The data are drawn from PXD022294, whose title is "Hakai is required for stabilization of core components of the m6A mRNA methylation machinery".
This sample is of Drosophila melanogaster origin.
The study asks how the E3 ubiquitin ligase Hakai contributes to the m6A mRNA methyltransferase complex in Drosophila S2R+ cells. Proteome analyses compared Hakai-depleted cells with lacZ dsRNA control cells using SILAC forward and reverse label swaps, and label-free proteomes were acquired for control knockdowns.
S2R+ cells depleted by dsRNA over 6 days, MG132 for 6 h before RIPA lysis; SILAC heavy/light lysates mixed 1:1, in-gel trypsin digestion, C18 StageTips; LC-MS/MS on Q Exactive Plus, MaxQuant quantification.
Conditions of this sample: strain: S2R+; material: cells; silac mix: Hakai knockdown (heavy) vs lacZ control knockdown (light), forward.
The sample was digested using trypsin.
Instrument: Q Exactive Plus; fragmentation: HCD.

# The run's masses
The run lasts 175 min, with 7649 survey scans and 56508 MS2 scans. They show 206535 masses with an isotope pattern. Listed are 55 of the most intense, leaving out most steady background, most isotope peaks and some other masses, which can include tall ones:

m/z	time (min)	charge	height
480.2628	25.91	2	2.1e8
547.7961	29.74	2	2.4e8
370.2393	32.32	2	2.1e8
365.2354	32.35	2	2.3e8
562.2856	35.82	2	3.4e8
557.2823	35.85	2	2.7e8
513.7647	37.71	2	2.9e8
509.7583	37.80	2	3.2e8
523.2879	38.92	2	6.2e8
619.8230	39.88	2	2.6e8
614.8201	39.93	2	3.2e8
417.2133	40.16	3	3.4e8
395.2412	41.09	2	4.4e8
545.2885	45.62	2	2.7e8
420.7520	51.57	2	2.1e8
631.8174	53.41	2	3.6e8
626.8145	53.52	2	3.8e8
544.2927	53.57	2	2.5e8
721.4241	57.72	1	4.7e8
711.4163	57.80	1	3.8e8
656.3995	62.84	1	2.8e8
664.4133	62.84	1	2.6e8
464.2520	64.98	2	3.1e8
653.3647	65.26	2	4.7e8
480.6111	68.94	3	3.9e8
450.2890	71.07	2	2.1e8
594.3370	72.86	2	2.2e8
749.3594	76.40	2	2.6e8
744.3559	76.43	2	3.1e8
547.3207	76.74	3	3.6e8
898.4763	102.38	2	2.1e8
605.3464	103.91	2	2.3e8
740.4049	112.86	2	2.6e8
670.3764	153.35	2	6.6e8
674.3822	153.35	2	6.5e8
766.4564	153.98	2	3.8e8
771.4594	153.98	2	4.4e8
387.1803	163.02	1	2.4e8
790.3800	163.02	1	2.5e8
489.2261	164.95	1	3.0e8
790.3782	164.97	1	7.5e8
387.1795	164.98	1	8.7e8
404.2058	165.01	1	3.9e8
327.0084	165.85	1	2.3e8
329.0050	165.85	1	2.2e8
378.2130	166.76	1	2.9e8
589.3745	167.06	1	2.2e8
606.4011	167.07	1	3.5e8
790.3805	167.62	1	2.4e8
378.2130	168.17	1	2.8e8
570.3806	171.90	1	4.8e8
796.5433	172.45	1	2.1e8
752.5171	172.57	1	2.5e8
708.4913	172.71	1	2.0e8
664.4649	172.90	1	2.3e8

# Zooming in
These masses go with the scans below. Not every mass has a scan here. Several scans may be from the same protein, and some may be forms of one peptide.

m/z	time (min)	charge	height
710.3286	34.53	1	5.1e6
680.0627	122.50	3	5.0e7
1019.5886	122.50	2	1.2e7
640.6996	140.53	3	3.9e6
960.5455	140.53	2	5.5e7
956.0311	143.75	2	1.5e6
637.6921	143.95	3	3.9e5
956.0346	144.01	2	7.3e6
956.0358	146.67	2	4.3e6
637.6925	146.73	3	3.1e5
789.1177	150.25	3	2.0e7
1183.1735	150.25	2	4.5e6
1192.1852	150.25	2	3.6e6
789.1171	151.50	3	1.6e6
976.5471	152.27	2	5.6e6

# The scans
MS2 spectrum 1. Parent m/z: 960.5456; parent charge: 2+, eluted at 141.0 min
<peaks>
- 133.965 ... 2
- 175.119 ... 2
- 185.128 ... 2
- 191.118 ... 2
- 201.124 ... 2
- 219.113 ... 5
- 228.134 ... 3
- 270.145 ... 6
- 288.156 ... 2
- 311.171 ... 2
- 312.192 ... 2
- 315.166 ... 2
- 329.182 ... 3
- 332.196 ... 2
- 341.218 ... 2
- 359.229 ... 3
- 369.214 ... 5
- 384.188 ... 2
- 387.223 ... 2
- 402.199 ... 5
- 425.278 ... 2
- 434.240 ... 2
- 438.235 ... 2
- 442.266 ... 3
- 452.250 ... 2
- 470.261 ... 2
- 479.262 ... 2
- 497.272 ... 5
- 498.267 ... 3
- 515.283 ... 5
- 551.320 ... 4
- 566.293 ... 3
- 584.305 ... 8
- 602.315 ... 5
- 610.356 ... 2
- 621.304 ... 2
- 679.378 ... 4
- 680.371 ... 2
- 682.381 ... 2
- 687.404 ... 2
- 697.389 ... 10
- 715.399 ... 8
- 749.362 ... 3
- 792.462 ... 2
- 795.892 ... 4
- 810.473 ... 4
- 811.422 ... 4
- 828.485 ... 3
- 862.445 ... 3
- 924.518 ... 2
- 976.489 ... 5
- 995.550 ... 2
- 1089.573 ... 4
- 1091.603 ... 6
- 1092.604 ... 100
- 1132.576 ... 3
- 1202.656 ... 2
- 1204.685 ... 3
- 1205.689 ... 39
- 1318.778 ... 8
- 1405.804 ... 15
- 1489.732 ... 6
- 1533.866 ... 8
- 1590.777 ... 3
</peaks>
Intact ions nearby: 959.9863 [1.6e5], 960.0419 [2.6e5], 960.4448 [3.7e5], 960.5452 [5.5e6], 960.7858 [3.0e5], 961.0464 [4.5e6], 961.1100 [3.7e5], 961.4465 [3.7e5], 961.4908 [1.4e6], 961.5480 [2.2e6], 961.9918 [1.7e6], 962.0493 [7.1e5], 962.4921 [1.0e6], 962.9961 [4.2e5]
Candidate peptides:
1. ISSVQSIIPALELANAQR[Label:13C(6)15N(4)] [99%]
Protein: Heat shock protein 60A (Hsp60A, O02649)
Fragment ions:
185.128,y1
201.124,b2
228.134,internal VQ
270.145,b3-H2O
288.156,b3
311.171,internal QSI-H2O
315.166,internal SVQ
329.182,internal QSI
359.229,a4
369.214,b4-H2O
387.223,b4
402.199,internal SSVQ
442.266,internal QSII
497.272,b5-H2O
498.267,y4
515.283,b5
584.305,b6-H2O
602.315,b6
682.381,y6
687.404,a7
697.389,b7-H2O
715.399,b7
810.473,b8-H2O
828.485,b8
924.518,y8
995.550,y9
1092.604,y10
1205.689,y11
1318.778,y12
1405.804,y13
1533.866,y14

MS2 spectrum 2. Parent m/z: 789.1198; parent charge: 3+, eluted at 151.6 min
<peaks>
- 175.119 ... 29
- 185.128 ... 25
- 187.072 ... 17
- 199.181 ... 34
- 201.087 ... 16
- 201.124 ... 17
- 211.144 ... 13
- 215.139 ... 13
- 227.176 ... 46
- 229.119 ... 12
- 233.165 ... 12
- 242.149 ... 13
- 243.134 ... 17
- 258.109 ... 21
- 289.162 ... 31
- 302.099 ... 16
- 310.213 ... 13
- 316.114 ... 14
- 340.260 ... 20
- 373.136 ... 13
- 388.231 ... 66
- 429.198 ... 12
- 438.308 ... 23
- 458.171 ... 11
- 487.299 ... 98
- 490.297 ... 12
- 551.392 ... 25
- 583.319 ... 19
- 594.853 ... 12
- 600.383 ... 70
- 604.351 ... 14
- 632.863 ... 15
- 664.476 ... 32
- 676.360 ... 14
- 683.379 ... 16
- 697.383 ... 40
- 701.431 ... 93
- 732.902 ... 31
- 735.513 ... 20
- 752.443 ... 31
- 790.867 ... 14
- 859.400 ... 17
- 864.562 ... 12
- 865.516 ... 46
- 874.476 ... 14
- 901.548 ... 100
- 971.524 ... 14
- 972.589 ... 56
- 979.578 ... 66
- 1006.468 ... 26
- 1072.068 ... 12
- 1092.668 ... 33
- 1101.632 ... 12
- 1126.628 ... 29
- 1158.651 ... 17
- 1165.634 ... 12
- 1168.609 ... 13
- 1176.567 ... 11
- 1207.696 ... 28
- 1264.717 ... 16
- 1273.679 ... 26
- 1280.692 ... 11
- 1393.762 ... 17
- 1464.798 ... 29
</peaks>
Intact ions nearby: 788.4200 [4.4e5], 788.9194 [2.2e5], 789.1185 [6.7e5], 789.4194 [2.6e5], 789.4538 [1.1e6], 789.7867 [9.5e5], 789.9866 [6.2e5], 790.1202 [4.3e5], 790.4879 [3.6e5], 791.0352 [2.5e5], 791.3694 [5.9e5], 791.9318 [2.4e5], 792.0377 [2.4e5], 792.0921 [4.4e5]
Candidate peptides:
1. KPLVIIAEDIDGEALSTLVVNR [99%]
Protein: Heat shock protein 60A (Hsp60A, O02649)
Fragment ions:
175.119,y1
185.128,internal IA
187.072,internal GE
199.181,internal II-CO
201.087,internal AE
201.124,internal LS
211.144,b4-NH3++
215.139,internal TL
227.176,internal II
229.119,internal DI
258.109,internal GEA
289.162,y2
302.099,internal DGE
310.213,internal PLV
316.114,internal AED
373.136,internal DGEA
388.231,y3
429.198,internal IAED
438.308,b4
487.299,y4
490.297,b9++
551.392,b5
600.383,y5
604.351,b11++
632.863,b12++
664.476,b6
697.383,b13++
701.431,y6
732.902,b14++
735.513,b7
864.562,b8
874.476,b17-H2O++
901.548,y8
972.589,y9
979.578,b9
1092.668,b10
1101.632,y10
1158.651,y11
1207.696,b11
1264.717,b12
1273.679,y12
1393.762,b13
1464.798,b14

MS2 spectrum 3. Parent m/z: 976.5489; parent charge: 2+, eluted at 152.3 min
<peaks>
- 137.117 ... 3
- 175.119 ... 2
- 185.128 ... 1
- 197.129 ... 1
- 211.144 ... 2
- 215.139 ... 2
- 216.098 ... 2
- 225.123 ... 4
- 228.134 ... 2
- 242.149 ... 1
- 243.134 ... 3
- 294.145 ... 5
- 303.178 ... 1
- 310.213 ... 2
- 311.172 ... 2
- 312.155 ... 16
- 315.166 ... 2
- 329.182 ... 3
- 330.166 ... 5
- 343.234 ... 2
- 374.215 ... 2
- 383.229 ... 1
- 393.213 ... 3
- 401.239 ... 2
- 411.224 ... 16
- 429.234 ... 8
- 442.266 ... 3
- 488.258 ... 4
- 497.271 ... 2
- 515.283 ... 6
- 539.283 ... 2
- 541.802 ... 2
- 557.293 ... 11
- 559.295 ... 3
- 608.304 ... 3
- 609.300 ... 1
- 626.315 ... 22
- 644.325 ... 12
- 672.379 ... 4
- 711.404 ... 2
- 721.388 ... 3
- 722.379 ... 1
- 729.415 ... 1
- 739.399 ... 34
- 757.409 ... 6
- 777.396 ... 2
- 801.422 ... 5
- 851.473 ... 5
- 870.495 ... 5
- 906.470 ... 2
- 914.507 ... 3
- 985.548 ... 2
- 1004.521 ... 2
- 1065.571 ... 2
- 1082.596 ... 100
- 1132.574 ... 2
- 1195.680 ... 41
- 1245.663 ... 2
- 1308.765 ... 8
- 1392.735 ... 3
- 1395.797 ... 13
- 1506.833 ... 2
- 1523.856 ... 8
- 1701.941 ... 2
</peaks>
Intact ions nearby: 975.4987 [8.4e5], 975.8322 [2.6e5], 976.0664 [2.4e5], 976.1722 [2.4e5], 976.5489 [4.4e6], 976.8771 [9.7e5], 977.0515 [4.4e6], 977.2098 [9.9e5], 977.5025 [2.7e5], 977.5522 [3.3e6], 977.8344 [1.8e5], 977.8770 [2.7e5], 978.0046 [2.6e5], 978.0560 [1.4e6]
Candidate peptides:
1. [Acetyl]-ISSVQSIIPALELANAQR [90%]
Protein: Heat shock protein 60A (Hsp60A, O02649)
Fragment ions:
175.119,y1
185.128,internal AL
211.144,internal IP
215.139,a2
216.098,internal QS
225.123,b2-H2O
228.134,internal VQ
243.134,b2
303.178,y2
311.172,internal QSI-H2O
312.155,b3-H2O
315.166,internal SVQ
329.182,internal QSI
330.166,b3
374.215,y3
401.239,a4
411.224,b4-H2O
429.234,b4
442.266,internal QSII
488.258,y4
539.283,b5-H2O
541.802,y10++
557.293,b5
559.295,y5
626.315,b6-H2O
644.325,b6
672.379,y6
729.415,a7
739.399,b7-H2O
757.409,b7
801.422,y7
870.495,b8
914.507,y8
985.548,y9
1065.571,y10-NH3
1082.596,y10
1195.680,y11
1308.765,y12
1395.797,y13
1506.833,y14-NH3
1523.856,y14

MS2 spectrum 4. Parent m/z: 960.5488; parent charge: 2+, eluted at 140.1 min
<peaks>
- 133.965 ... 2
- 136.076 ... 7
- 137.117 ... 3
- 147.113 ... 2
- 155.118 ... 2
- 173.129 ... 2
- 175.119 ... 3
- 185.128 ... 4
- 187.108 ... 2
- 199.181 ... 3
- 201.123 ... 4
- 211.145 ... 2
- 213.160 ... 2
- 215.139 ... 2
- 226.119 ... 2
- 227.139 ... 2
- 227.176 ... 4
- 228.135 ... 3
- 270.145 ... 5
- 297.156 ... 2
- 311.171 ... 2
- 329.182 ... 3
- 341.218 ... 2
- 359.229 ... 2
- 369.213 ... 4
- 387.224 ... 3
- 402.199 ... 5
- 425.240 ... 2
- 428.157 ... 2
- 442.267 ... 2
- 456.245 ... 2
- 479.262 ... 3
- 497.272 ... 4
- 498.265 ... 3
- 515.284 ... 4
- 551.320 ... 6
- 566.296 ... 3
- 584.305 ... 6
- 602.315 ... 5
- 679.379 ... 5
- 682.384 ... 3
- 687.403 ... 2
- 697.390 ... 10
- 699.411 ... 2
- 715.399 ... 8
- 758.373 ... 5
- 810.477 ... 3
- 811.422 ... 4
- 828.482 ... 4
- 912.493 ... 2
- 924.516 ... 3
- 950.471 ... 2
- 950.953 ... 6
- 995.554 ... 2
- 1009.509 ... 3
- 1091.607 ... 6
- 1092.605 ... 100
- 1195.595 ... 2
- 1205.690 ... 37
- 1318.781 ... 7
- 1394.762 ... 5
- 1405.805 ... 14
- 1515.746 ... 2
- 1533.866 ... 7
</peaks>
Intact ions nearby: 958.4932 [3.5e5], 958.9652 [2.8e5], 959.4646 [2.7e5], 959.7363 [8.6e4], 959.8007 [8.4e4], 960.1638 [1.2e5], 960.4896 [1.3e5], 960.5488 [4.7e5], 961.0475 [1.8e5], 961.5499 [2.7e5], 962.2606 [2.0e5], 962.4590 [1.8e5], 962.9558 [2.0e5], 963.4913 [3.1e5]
Same precursor as scan 1. Recurring here: that scan's y6, y8, y9, y10, y11, y12, y13 and y14.
Candidate peptides:
1. ISSVQSIIPALELANAQR[Label:13C(6)15N(4)] [99%]
Protein: Heat shock protein 60A (Hsp60A, O02649)
Fragment ions:
173.129,a2
185.128,y1
187.108,internal SV
199.181,internal II-CO
201.123,b2
211.145,internal IP
227.176,internal II
228.135,internal VQ
270.145,b3-H2O
311.171,internal QSI-H2O
329.182,internal QSI
359.229,a4
369.213,b4-H2O
387.224,b4
402.199,internal SSVQ
442.267,internal QSII
497.272,b5-H2O
498.265,y4
515.284,b5
584.305,b6-H2O
602.315,b6
682.384,y6
687.403,a7
697.390,b7-H2O
715.399,b7
810.477,b8-H2O
828.482,b8
924.516,y8
995.554,y9
1092.605,y10
1205.690,y11
1318.781,y12
1405.805,y13
1533.866,y14

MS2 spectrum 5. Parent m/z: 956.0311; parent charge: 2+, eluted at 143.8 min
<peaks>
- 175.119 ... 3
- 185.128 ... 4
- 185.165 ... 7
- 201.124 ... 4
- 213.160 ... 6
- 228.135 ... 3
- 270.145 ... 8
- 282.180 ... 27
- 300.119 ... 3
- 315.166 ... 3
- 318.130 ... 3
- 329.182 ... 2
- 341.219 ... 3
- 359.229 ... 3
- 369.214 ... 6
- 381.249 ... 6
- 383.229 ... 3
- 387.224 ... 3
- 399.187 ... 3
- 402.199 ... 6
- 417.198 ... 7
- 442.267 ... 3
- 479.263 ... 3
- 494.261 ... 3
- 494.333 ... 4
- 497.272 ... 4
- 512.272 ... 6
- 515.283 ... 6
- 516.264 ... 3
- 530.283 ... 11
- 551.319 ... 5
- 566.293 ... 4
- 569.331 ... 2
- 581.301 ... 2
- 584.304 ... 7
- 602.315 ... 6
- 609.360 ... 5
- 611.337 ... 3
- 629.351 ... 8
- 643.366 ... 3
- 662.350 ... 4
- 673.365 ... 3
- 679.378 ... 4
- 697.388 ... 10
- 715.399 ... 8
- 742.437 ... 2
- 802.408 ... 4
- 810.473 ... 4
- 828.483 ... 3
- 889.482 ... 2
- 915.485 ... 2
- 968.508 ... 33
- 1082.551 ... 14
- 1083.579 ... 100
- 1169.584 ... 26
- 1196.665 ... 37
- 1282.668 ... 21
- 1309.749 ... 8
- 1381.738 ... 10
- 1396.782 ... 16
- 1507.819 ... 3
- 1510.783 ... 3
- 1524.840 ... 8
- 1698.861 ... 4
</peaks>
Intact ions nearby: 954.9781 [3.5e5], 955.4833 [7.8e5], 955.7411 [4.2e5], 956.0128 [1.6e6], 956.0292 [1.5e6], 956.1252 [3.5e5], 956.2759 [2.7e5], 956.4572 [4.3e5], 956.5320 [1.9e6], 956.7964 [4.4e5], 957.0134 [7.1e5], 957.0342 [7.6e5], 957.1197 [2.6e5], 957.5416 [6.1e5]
Relative to scan 1, this peptide measures about 9.03 Da lighter. The peaks in common include scan 1's b2, b4, b5, b6, b7 and b8. Shifted by that mass: scan 1's y6 to 673.365, y8 to 915.485, y10 to 1083.579, y11 to 1196.665, y12 to 1309.749.
Candidate peptides:
1. ISSVQSIIPALELANAQ[Deamidated]R [60%]
2. ISSVQSIIPALELAN[Deamidated]AQR [35%]
Same sequence; the site is what is uncertain.
Protein: Heat shock protein 60A (Hsp60A, O02649)
Fragment ions, taking the likeliest candidate:
175.119,y1
185.128,internal AL
201.124,b2
228.135,internal VQ
270.145,b3-H2O
282.180,internal IPA
315.166,internal SVQ
329.182,internal QSI
359.229,a4
369.214,b4-H2O
387.224,b4
402.199,internal SSVQ
442.267,internal QSII
497.272,b5-H2O
515.283,b5
584.304,b6-H2O
602.315,b6
673.365,y6
697.388,b7-H2O
715.399,b7
802.408,y7
810.473,b8-H2O
828.483,b8
915.485,y8
968.508,y9-H2O
1083.579,y10
1196.665,y11
1309.749,y12
1396.782,y13
1507.819,y14-NH3
1524.840,y14

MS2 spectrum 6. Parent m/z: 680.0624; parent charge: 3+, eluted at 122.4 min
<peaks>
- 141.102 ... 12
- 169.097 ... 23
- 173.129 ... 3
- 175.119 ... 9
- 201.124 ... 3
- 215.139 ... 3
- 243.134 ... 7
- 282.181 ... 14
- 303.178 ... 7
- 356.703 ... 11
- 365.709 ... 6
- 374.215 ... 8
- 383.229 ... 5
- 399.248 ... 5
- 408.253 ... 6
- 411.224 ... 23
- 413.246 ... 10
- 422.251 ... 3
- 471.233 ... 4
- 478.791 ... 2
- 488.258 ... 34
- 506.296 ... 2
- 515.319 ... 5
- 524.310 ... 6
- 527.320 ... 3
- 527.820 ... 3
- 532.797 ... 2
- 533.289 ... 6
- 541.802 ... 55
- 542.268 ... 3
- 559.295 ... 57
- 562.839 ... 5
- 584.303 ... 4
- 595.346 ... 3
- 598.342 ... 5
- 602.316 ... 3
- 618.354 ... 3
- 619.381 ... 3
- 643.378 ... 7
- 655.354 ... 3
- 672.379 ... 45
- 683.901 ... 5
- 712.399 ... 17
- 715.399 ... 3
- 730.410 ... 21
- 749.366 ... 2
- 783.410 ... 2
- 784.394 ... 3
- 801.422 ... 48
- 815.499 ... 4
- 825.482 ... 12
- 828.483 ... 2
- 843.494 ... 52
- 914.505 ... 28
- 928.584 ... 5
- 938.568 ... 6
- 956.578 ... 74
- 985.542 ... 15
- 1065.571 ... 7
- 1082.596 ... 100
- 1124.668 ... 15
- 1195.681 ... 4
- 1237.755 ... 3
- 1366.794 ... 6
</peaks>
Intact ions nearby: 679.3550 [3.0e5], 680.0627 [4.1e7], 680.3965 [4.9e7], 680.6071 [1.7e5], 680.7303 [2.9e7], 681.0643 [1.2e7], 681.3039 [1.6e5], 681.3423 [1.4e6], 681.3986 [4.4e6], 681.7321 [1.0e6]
Against scan 3, the neutral mass is about 86.08 Da heavier. The peaks in common include scan 3's y5, y6, y7, y8, y9, y10, y10++ and y11. Moved by the same mass: scan 3's b4 to 515.319 (b5 here), b5 to 643.378 (b6 here), b6 to 730.410 (b7 here), b7 to 843.494 (b8 here), b8 to 956.578 (b9 here).
Candidate peptides:
1. KISSVQSIIPALELANAQR [99%]
Protein: Heat shock protein 60A (Hsp60A, O02649)
Fragment ions:
141.102,internal PA-CO
169.097,internal PA
173.129,internal IS-CO
175.119,y1
201.124,internal IS
215.139,internal LE-CO
243.134,internal LE
282.181,internal IPA
303.178,y2
356.703,b7-H2O++
365.709,b7++
374.215,y3
411.224,internal PALE
413.246,b8-H2O++
422.251,b8++
471.233,y4-NH3
478.791,b9++
488.258,y4
515.319,b5
524.310,internal PALEL
527.320,b10++
527.820,b10++ isotope
532.797,y10-H2O++
533.289,y10-NH3++
541.802,y10++
542.268,y5-NH3
559.295,y5
562.839,b11++
595.346,internal PALELA
598.342,y11++
619.381,b12++
643.378,b6
655.354,y6-NH3
672.379,y6
683.901,b13++
712.399,b7-H2O
730.410,b7
783.410,y7-H2O
784.394,y7-NH3
801.422,y7
815.499,a8
825.482,b8-H2O
843.494,b8
914.505,y8
928.584,a9
938.568,b9-H2O
956.578,b9
985.542,y9
1065.571,y10-NH3
1082.596,y10
1124.668,b11
1195.681,y11
1237.755,b12
1366.794,b13

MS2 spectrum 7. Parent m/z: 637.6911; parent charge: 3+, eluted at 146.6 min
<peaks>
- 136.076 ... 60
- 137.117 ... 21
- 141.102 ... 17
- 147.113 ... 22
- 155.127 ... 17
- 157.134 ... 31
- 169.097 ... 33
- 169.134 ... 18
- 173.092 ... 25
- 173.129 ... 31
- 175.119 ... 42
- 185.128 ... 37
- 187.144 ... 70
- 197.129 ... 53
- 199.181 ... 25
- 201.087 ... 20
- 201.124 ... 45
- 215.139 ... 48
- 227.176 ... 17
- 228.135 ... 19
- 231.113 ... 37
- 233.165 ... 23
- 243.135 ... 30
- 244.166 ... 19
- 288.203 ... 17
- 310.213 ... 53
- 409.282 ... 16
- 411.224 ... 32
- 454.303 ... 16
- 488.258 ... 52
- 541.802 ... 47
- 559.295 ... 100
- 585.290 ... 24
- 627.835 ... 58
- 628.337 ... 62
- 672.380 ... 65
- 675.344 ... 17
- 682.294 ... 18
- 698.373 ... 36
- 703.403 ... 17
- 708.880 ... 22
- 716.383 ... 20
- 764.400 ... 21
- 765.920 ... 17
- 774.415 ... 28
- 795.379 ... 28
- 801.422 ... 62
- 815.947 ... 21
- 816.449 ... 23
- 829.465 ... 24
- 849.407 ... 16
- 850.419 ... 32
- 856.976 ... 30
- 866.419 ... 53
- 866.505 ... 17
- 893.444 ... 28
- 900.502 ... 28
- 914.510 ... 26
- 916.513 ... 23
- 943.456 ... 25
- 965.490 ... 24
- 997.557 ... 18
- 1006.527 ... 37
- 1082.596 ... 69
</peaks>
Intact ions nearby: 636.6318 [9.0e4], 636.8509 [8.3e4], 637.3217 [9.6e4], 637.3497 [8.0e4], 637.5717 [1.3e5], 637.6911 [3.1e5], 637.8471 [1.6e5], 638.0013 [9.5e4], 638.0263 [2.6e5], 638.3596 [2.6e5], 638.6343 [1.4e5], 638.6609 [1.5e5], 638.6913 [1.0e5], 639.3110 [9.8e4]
Against scan 3, this peptide measures about 41.03 Da lighter. The peaks in common include scan 3's y1, y4, y5, y6, y7, y8, y10 and y10++. Shifted by that mass: that scan's b7 to 716.383, b8 to 829.465.
Candidate peptides:
1. ISSVQ[Deamidated]SIIPALELANAQR [95%]
Protein: Heat shock protein 60A (Hsp60A, O02649)
Fragment ions:
173.129,a2
175.119,y1
201.124,b2
411.224,internal PALE
488.258,y4
541.802,y10++
559.295,y5
585.290,b6-H2O
672.380,y6
698.373,b7-H2O
716.383,b7
801.422,y7
829.465,b8
914.510,y8
997.557,b10
1082.596,y10

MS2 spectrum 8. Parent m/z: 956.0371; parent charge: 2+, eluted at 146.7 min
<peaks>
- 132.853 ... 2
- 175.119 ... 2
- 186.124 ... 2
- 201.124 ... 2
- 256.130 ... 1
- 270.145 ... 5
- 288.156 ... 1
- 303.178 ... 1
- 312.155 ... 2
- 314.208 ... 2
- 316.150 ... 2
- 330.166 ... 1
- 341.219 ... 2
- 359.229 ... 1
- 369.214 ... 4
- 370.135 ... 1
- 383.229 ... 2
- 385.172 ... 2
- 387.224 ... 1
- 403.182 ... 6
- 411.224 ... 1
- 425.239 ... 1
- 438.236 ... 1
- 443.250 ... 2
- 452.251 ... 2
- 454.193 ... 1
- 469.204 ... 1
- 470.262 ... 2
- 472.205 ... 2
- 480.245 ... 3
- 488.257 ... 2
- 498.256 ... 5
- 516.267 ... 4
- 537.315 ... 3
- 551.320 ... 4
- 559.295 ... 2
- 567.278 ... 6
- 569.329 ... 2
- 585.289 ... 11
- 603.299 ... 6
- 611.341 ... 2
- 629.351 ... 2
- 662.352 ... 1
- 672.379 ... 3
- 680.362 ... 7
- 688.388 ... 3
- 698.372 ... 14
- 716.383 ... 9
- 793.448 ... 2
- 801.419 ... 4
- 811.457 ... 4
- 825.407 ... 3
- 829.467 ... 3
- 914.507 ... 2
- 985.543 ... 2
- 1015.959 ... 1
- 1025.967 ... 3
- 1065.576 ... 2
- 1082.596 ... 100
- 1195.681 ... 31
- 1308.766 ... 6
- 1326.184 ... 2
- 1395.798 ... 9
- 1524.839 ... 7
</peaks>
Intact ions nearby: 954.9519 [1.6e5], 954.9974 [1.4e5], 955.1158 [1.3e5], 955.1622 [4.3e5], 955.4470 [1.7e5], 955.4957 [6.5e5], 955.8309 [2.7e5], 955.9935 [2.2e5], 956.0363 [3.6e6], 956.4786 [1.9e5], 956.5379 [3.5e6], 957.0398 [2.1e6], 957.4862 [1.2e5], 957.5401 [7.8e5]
The same neutral mass as scan 7, at another charge and at about the same time. Recurring here: scan 7's b8, y1, y4, y5, y6, y7, y8 and y10.
Candidate peptides:
1. ISSVQ[Deamidated]SIIPALELANAQR [99%]
Protein: Heat shock protein 60A (Hsp60A, O02649)
Fragment ions:
175.119,y1
201.124,b2
270.145,b3-H2O
288.156,b3
303.178,y2
312.155,internal Q[Deamidated]SI-H2O
314.208,internal SII
316.150,internal SVQ[Deamidated]
330.166,internal Q[Deamidated]SI
359.229,a4
369.214,b4-H2O
387.224,b4
403.182,internal SSVQ[Deamidated]
411.224,internal PALE
443.250,internal Q[Deamidated]SII
488.257,y4
498.256,b5-H2O
516.267,b5
559.295,y5
585.289,b6-H2O
603.299,b6
672.379,y6
688.388,a7
698.372,b7-H2O
716.383,b7
801.419,y7
811.457,b8-H2O
829.467,b8
914.507,y8
985.543,y9
1065.576,y10-NH3
1082.596,y10
1195.681,y11
1308.766,y12
1395.798,y13
1524.839,y14

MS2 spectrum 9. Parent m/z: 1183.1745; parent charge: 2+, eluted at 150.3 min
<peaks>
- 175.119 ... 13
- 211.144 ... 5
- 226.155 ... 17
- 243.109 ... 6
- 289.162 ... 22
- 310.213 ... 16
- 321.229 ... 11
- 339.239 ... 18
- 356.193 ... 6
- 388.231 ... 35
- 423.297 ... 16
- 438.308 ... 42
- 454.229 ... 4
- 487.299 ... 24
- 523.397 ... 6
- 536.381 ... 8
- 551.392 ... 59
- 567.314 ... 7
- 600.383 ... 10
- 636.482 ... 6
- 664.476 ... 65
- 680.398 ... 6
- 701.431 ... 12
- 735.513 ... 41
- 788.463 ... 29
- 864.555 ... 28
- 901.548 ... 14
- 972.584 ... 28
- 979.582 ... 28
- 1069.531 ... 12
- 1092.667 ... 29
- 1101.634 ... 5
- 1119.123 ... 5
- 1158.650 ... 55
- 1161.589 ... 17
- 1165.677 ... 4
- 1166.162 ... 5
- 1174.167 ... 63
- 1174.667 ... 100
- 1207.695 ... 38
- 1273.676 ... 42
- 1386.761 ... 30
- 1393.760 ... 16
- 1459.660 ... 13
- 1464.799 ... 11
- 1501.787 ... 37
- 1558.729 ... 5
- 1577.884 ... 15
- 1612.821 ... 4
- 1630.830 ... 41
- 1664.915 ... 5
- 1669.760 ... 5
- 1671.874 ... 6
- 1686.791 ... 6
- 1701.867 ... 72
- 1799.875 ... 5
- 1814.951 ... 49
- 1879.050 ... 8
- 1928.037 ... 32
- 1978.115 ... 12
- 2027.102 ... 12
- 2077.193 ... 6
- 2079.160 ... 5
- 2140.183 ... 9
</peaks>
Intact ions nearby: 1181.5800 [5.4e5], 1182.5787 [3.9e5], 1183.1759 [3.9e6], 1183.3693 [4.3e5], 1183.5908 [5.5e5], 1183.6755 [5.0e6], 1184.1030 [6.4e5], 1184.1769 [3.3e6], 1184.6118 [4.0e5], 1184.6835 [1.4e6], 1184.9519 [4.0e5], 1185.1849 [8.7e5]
The same neutral mass as scan 2, at another charge. Recurring here: that scan's y4, y5, y6, y8, y9, y10, y11 and y12.
Candidate peptides:
1. KPLVIIAEDIDGEALSTLVVNR [99%]
Protein: Heat shock protein 60A (Hsp60A, O02649)
Fragment ions:
175.119,y1
211.144,internal PL
226.155,b2
289.162,y2
310.213,internal PLV
321.229,b3-H2O
339.239,b3
388.231,y3
423.297,internal PLVI
438.308,b4
487.299,y4
523.397,a5
536.381,internal PLVII
551.392,b5
600.383,y5
636.482,a6
664.476,b6
701.431,y6
735.513,b7
788.463,y7
864.555,b8
901.548,y8
972.584,y9
979.582,b9
1092.667,b10
1101.634,y10
1119.123,y21++
1158.650,y11
1174.167,parent-H2O++
1174.667,parent-NH3++
1207.695,b11
1273.676,y12
1386.761,y13
1393.760,b13
1464.799,b14
1501.787,y14
1577.884,b15
1612.821,y15-H2O
1630.830,y15
1664.915,b16
1701.867,y16
1814.951,y17
1879.050,b18
1928.037,y18
1978.115,b19
2027.102,y19
2077.193,b20
2140.183,y20

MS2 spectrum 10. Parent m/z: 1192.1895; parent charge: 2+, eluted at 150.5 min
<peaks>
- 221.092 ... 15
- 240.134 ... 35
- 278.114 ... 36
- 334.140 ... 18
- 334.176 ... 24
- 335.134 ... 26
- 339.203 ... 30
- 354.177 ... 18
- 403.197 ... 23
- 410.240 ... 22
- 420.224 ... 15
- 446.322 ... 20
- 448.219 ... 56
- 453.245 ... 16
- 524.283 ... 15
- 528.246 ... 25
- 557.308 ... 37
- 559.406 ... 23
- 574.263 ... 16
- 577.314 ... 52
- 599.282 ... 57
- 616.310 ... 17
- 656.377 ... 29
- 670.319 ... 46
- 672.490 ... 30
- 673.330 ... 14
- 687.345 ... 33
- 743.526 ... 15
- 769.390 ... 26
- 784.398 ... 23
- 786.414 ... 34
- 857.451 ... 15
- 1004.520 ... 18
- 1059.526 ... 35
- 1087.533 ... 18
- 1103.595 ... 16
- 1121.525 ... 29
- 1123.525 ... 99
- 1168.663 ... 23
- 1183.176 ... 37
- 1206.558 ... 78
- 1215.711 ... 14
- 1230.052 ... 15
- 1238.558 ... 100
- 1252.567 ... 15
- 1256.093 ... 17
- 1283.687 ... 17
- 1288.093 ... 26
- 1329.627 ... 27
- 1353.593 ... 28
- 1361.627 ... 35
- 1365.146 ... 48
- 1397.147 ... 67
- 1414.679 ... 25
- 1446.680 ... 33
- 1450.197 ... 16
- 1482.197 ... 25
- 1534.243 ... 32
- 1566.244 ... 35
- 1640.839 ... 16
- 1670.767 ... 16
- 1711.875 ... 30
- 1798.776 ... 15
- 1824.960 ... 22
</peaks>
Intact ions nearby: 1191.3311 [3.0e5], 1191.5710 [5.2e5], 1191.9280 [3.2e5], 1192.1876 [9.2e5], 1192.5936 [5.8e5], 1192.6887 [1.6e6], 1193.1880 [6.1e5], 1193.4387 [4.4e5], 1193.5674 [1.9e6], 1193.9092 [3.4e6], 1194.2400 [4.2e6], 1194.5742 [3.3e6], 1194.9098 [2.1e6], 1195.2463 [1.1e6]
Candidate peptides:
1. K[Label:13C(6)15N(2)]PLVIIAEDIDGEALSTLVVNR[Label:13C(6)15N(4)] [70%]
2. something else [30%]
Protein: Heat shock protein 60A (Hsp60A, O02649), if the peptide is right
Fragment ions:
446.322,b4
559.406,b5
672.490,b6
743.526,b7
1168.663,y11
1183.176,parent-H2O++
1215.711,b11
1283.687,y12
1640.839,y15
1711.875,y16
1824.960,y17

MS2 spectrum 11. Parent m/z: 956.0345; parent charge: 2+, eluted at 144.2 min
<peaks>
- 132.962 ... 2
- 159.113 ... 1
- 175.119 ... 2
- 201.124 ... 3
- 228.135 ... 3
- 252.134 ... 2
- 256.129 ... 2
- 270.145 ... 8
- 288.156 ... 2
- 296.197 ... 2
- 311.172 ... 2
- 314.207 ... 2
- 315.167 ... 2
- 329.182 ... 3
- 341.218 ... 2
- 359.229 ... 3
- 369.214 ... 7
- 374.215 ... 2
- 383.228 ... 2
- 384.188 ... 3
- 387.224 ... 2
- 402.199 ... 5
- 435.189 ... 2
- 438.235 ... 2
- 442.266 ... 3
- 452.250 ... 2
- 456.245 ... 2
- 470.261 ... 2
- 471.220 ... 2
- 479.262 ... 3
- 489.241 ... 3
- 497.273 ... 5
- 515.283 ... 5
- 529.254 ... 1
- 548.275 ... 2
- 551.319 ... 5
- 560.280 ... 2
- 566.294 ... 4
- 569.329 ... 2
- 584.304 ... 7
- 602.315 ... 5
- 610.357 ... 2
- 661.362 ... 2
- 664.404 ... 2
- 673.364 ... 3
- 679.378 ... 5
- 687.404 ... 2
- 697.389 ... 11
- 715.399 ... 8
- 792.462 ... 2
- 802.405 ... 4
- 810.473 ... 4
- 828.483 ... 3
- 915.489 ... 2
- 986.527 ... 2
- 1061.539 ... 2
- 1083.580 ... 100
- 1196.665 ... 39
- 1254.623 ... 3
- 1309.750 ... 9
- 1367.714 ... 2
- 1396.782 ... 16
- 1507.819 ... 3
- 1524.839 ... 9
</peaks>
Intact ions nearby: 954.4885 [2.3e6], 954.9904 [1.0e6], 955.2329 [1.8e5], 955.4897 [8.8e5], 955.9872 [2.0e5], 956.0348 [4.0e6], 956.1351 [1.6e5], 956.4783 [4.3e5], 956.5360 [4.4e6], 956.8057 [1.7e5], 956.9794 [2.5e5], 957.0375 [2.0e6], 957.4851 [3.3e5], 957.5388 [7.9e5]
The same precursor as scan 8, but 3 min earlier. A modification may sit on another residue here, which would move the fragments between the two sites. Recurring here: scan 8's b2, b3, b4, y1 and y14.
Candidate peptides:
1. ISSVQSIIPALELAN[Deamidated]AQR [90%]
2. ISSVQSIIPALELANAQ[Deamidated]R [5%]
Same sequence; the site is what is uncertain.
Protein: Heat shock protein 60A (Hsp60A, O02649)
Fragment ions, taking the likeliest candidate:
175.119,y1
201.124,b2
228.135,internal VQ
270.145,b3-H2O
288.156,b3
296.197,internal SII-H2O
311.172,internal QSI-H2O
314.207,internal SII
315.167,internal SVQ
329.182,internal QSI
359.229,a4
369.214,b4-H2O
374.215,y3
387.224,b4
402.199,internal SSVQ
442.266,internal QSII
489.241,y4
497.273,b5-H2O
515.283,b5
560.280,y5
584.304,b6-H2O
602.315,b6
673.364,y6
687.404,a7
697.389,b7-H2O
715.399,b7
802.405,y7
810.473,b8-H2O
828.483,b8
915.489,y8
986.527,y9
1083.580,y10
1196.665,y11
1309.750,y12
1396.782,y13
1507.819,y14-NH3
1524.839,y14

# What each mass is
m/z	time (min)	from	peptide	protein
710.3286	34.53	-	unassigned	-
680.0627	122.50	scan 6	KISSVQSIIPALELANAQR	Hsp60A
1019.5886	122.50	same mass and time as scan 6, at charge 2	KISSVQSIIPALELANAQR	Hsp60A
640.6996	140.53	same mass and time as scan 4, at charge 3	ISSVQSIIPALELANAQR[Label:13C(6)15N(4)]	Hsp60A
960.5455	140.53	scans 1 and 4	ISSVQSIIPALELANAQR[Label:13C(6)15N(4)]	Hsp60A
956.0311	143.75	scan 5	ISSVQSIIPALELANAQ[Deamidated]R (site uncertain)	Hsp60A
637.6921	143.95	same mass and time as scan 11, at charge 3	ISSVQSIIPALELAN[Deamidated]AQR (site uncertain)	Hsp60A
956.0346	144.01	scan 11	ISSVQSIIPALELAN[Deamidated]AQR (site uncertain)	Hsp60A
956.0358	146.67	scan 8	ISSVQ[Deamidated]SIIPALELANAQR	Hsp60A
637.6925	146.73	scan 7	ISSVQ[Deamidated]SIIPALELANAQR	Hsp60A
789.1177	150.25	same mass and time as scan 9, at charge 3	KPLVIIAEDIDGEALSTLVVNR	Hsp60A
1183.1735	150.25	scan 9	KPLVIIAEDIDGEALSTLVVNR	Hsp60A
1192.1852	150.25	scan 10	K[Label:13C(6)15N(2)]PLVIIAEDIDGEALSTLVVNR[Label:13C(6)15N(4)] (uncertain)	Hsp60A, if the peptide is right
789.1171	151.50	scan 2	KPLVIIAEDIDGEALSTLVVNR	Hsp60A
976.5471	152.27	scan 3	[Acetyl]-ISSVQSIIPALELANAQR	Hsp60A

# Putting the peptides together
- Scans 1, 2, 3, 4, 5, 6, 7, 8, 9 and 11: 3 peptides of Heat shock protein 60A (Hsp60A, O02649). These scans cover residues 246-286 of its 573 residues. Scan 10 may belong here too.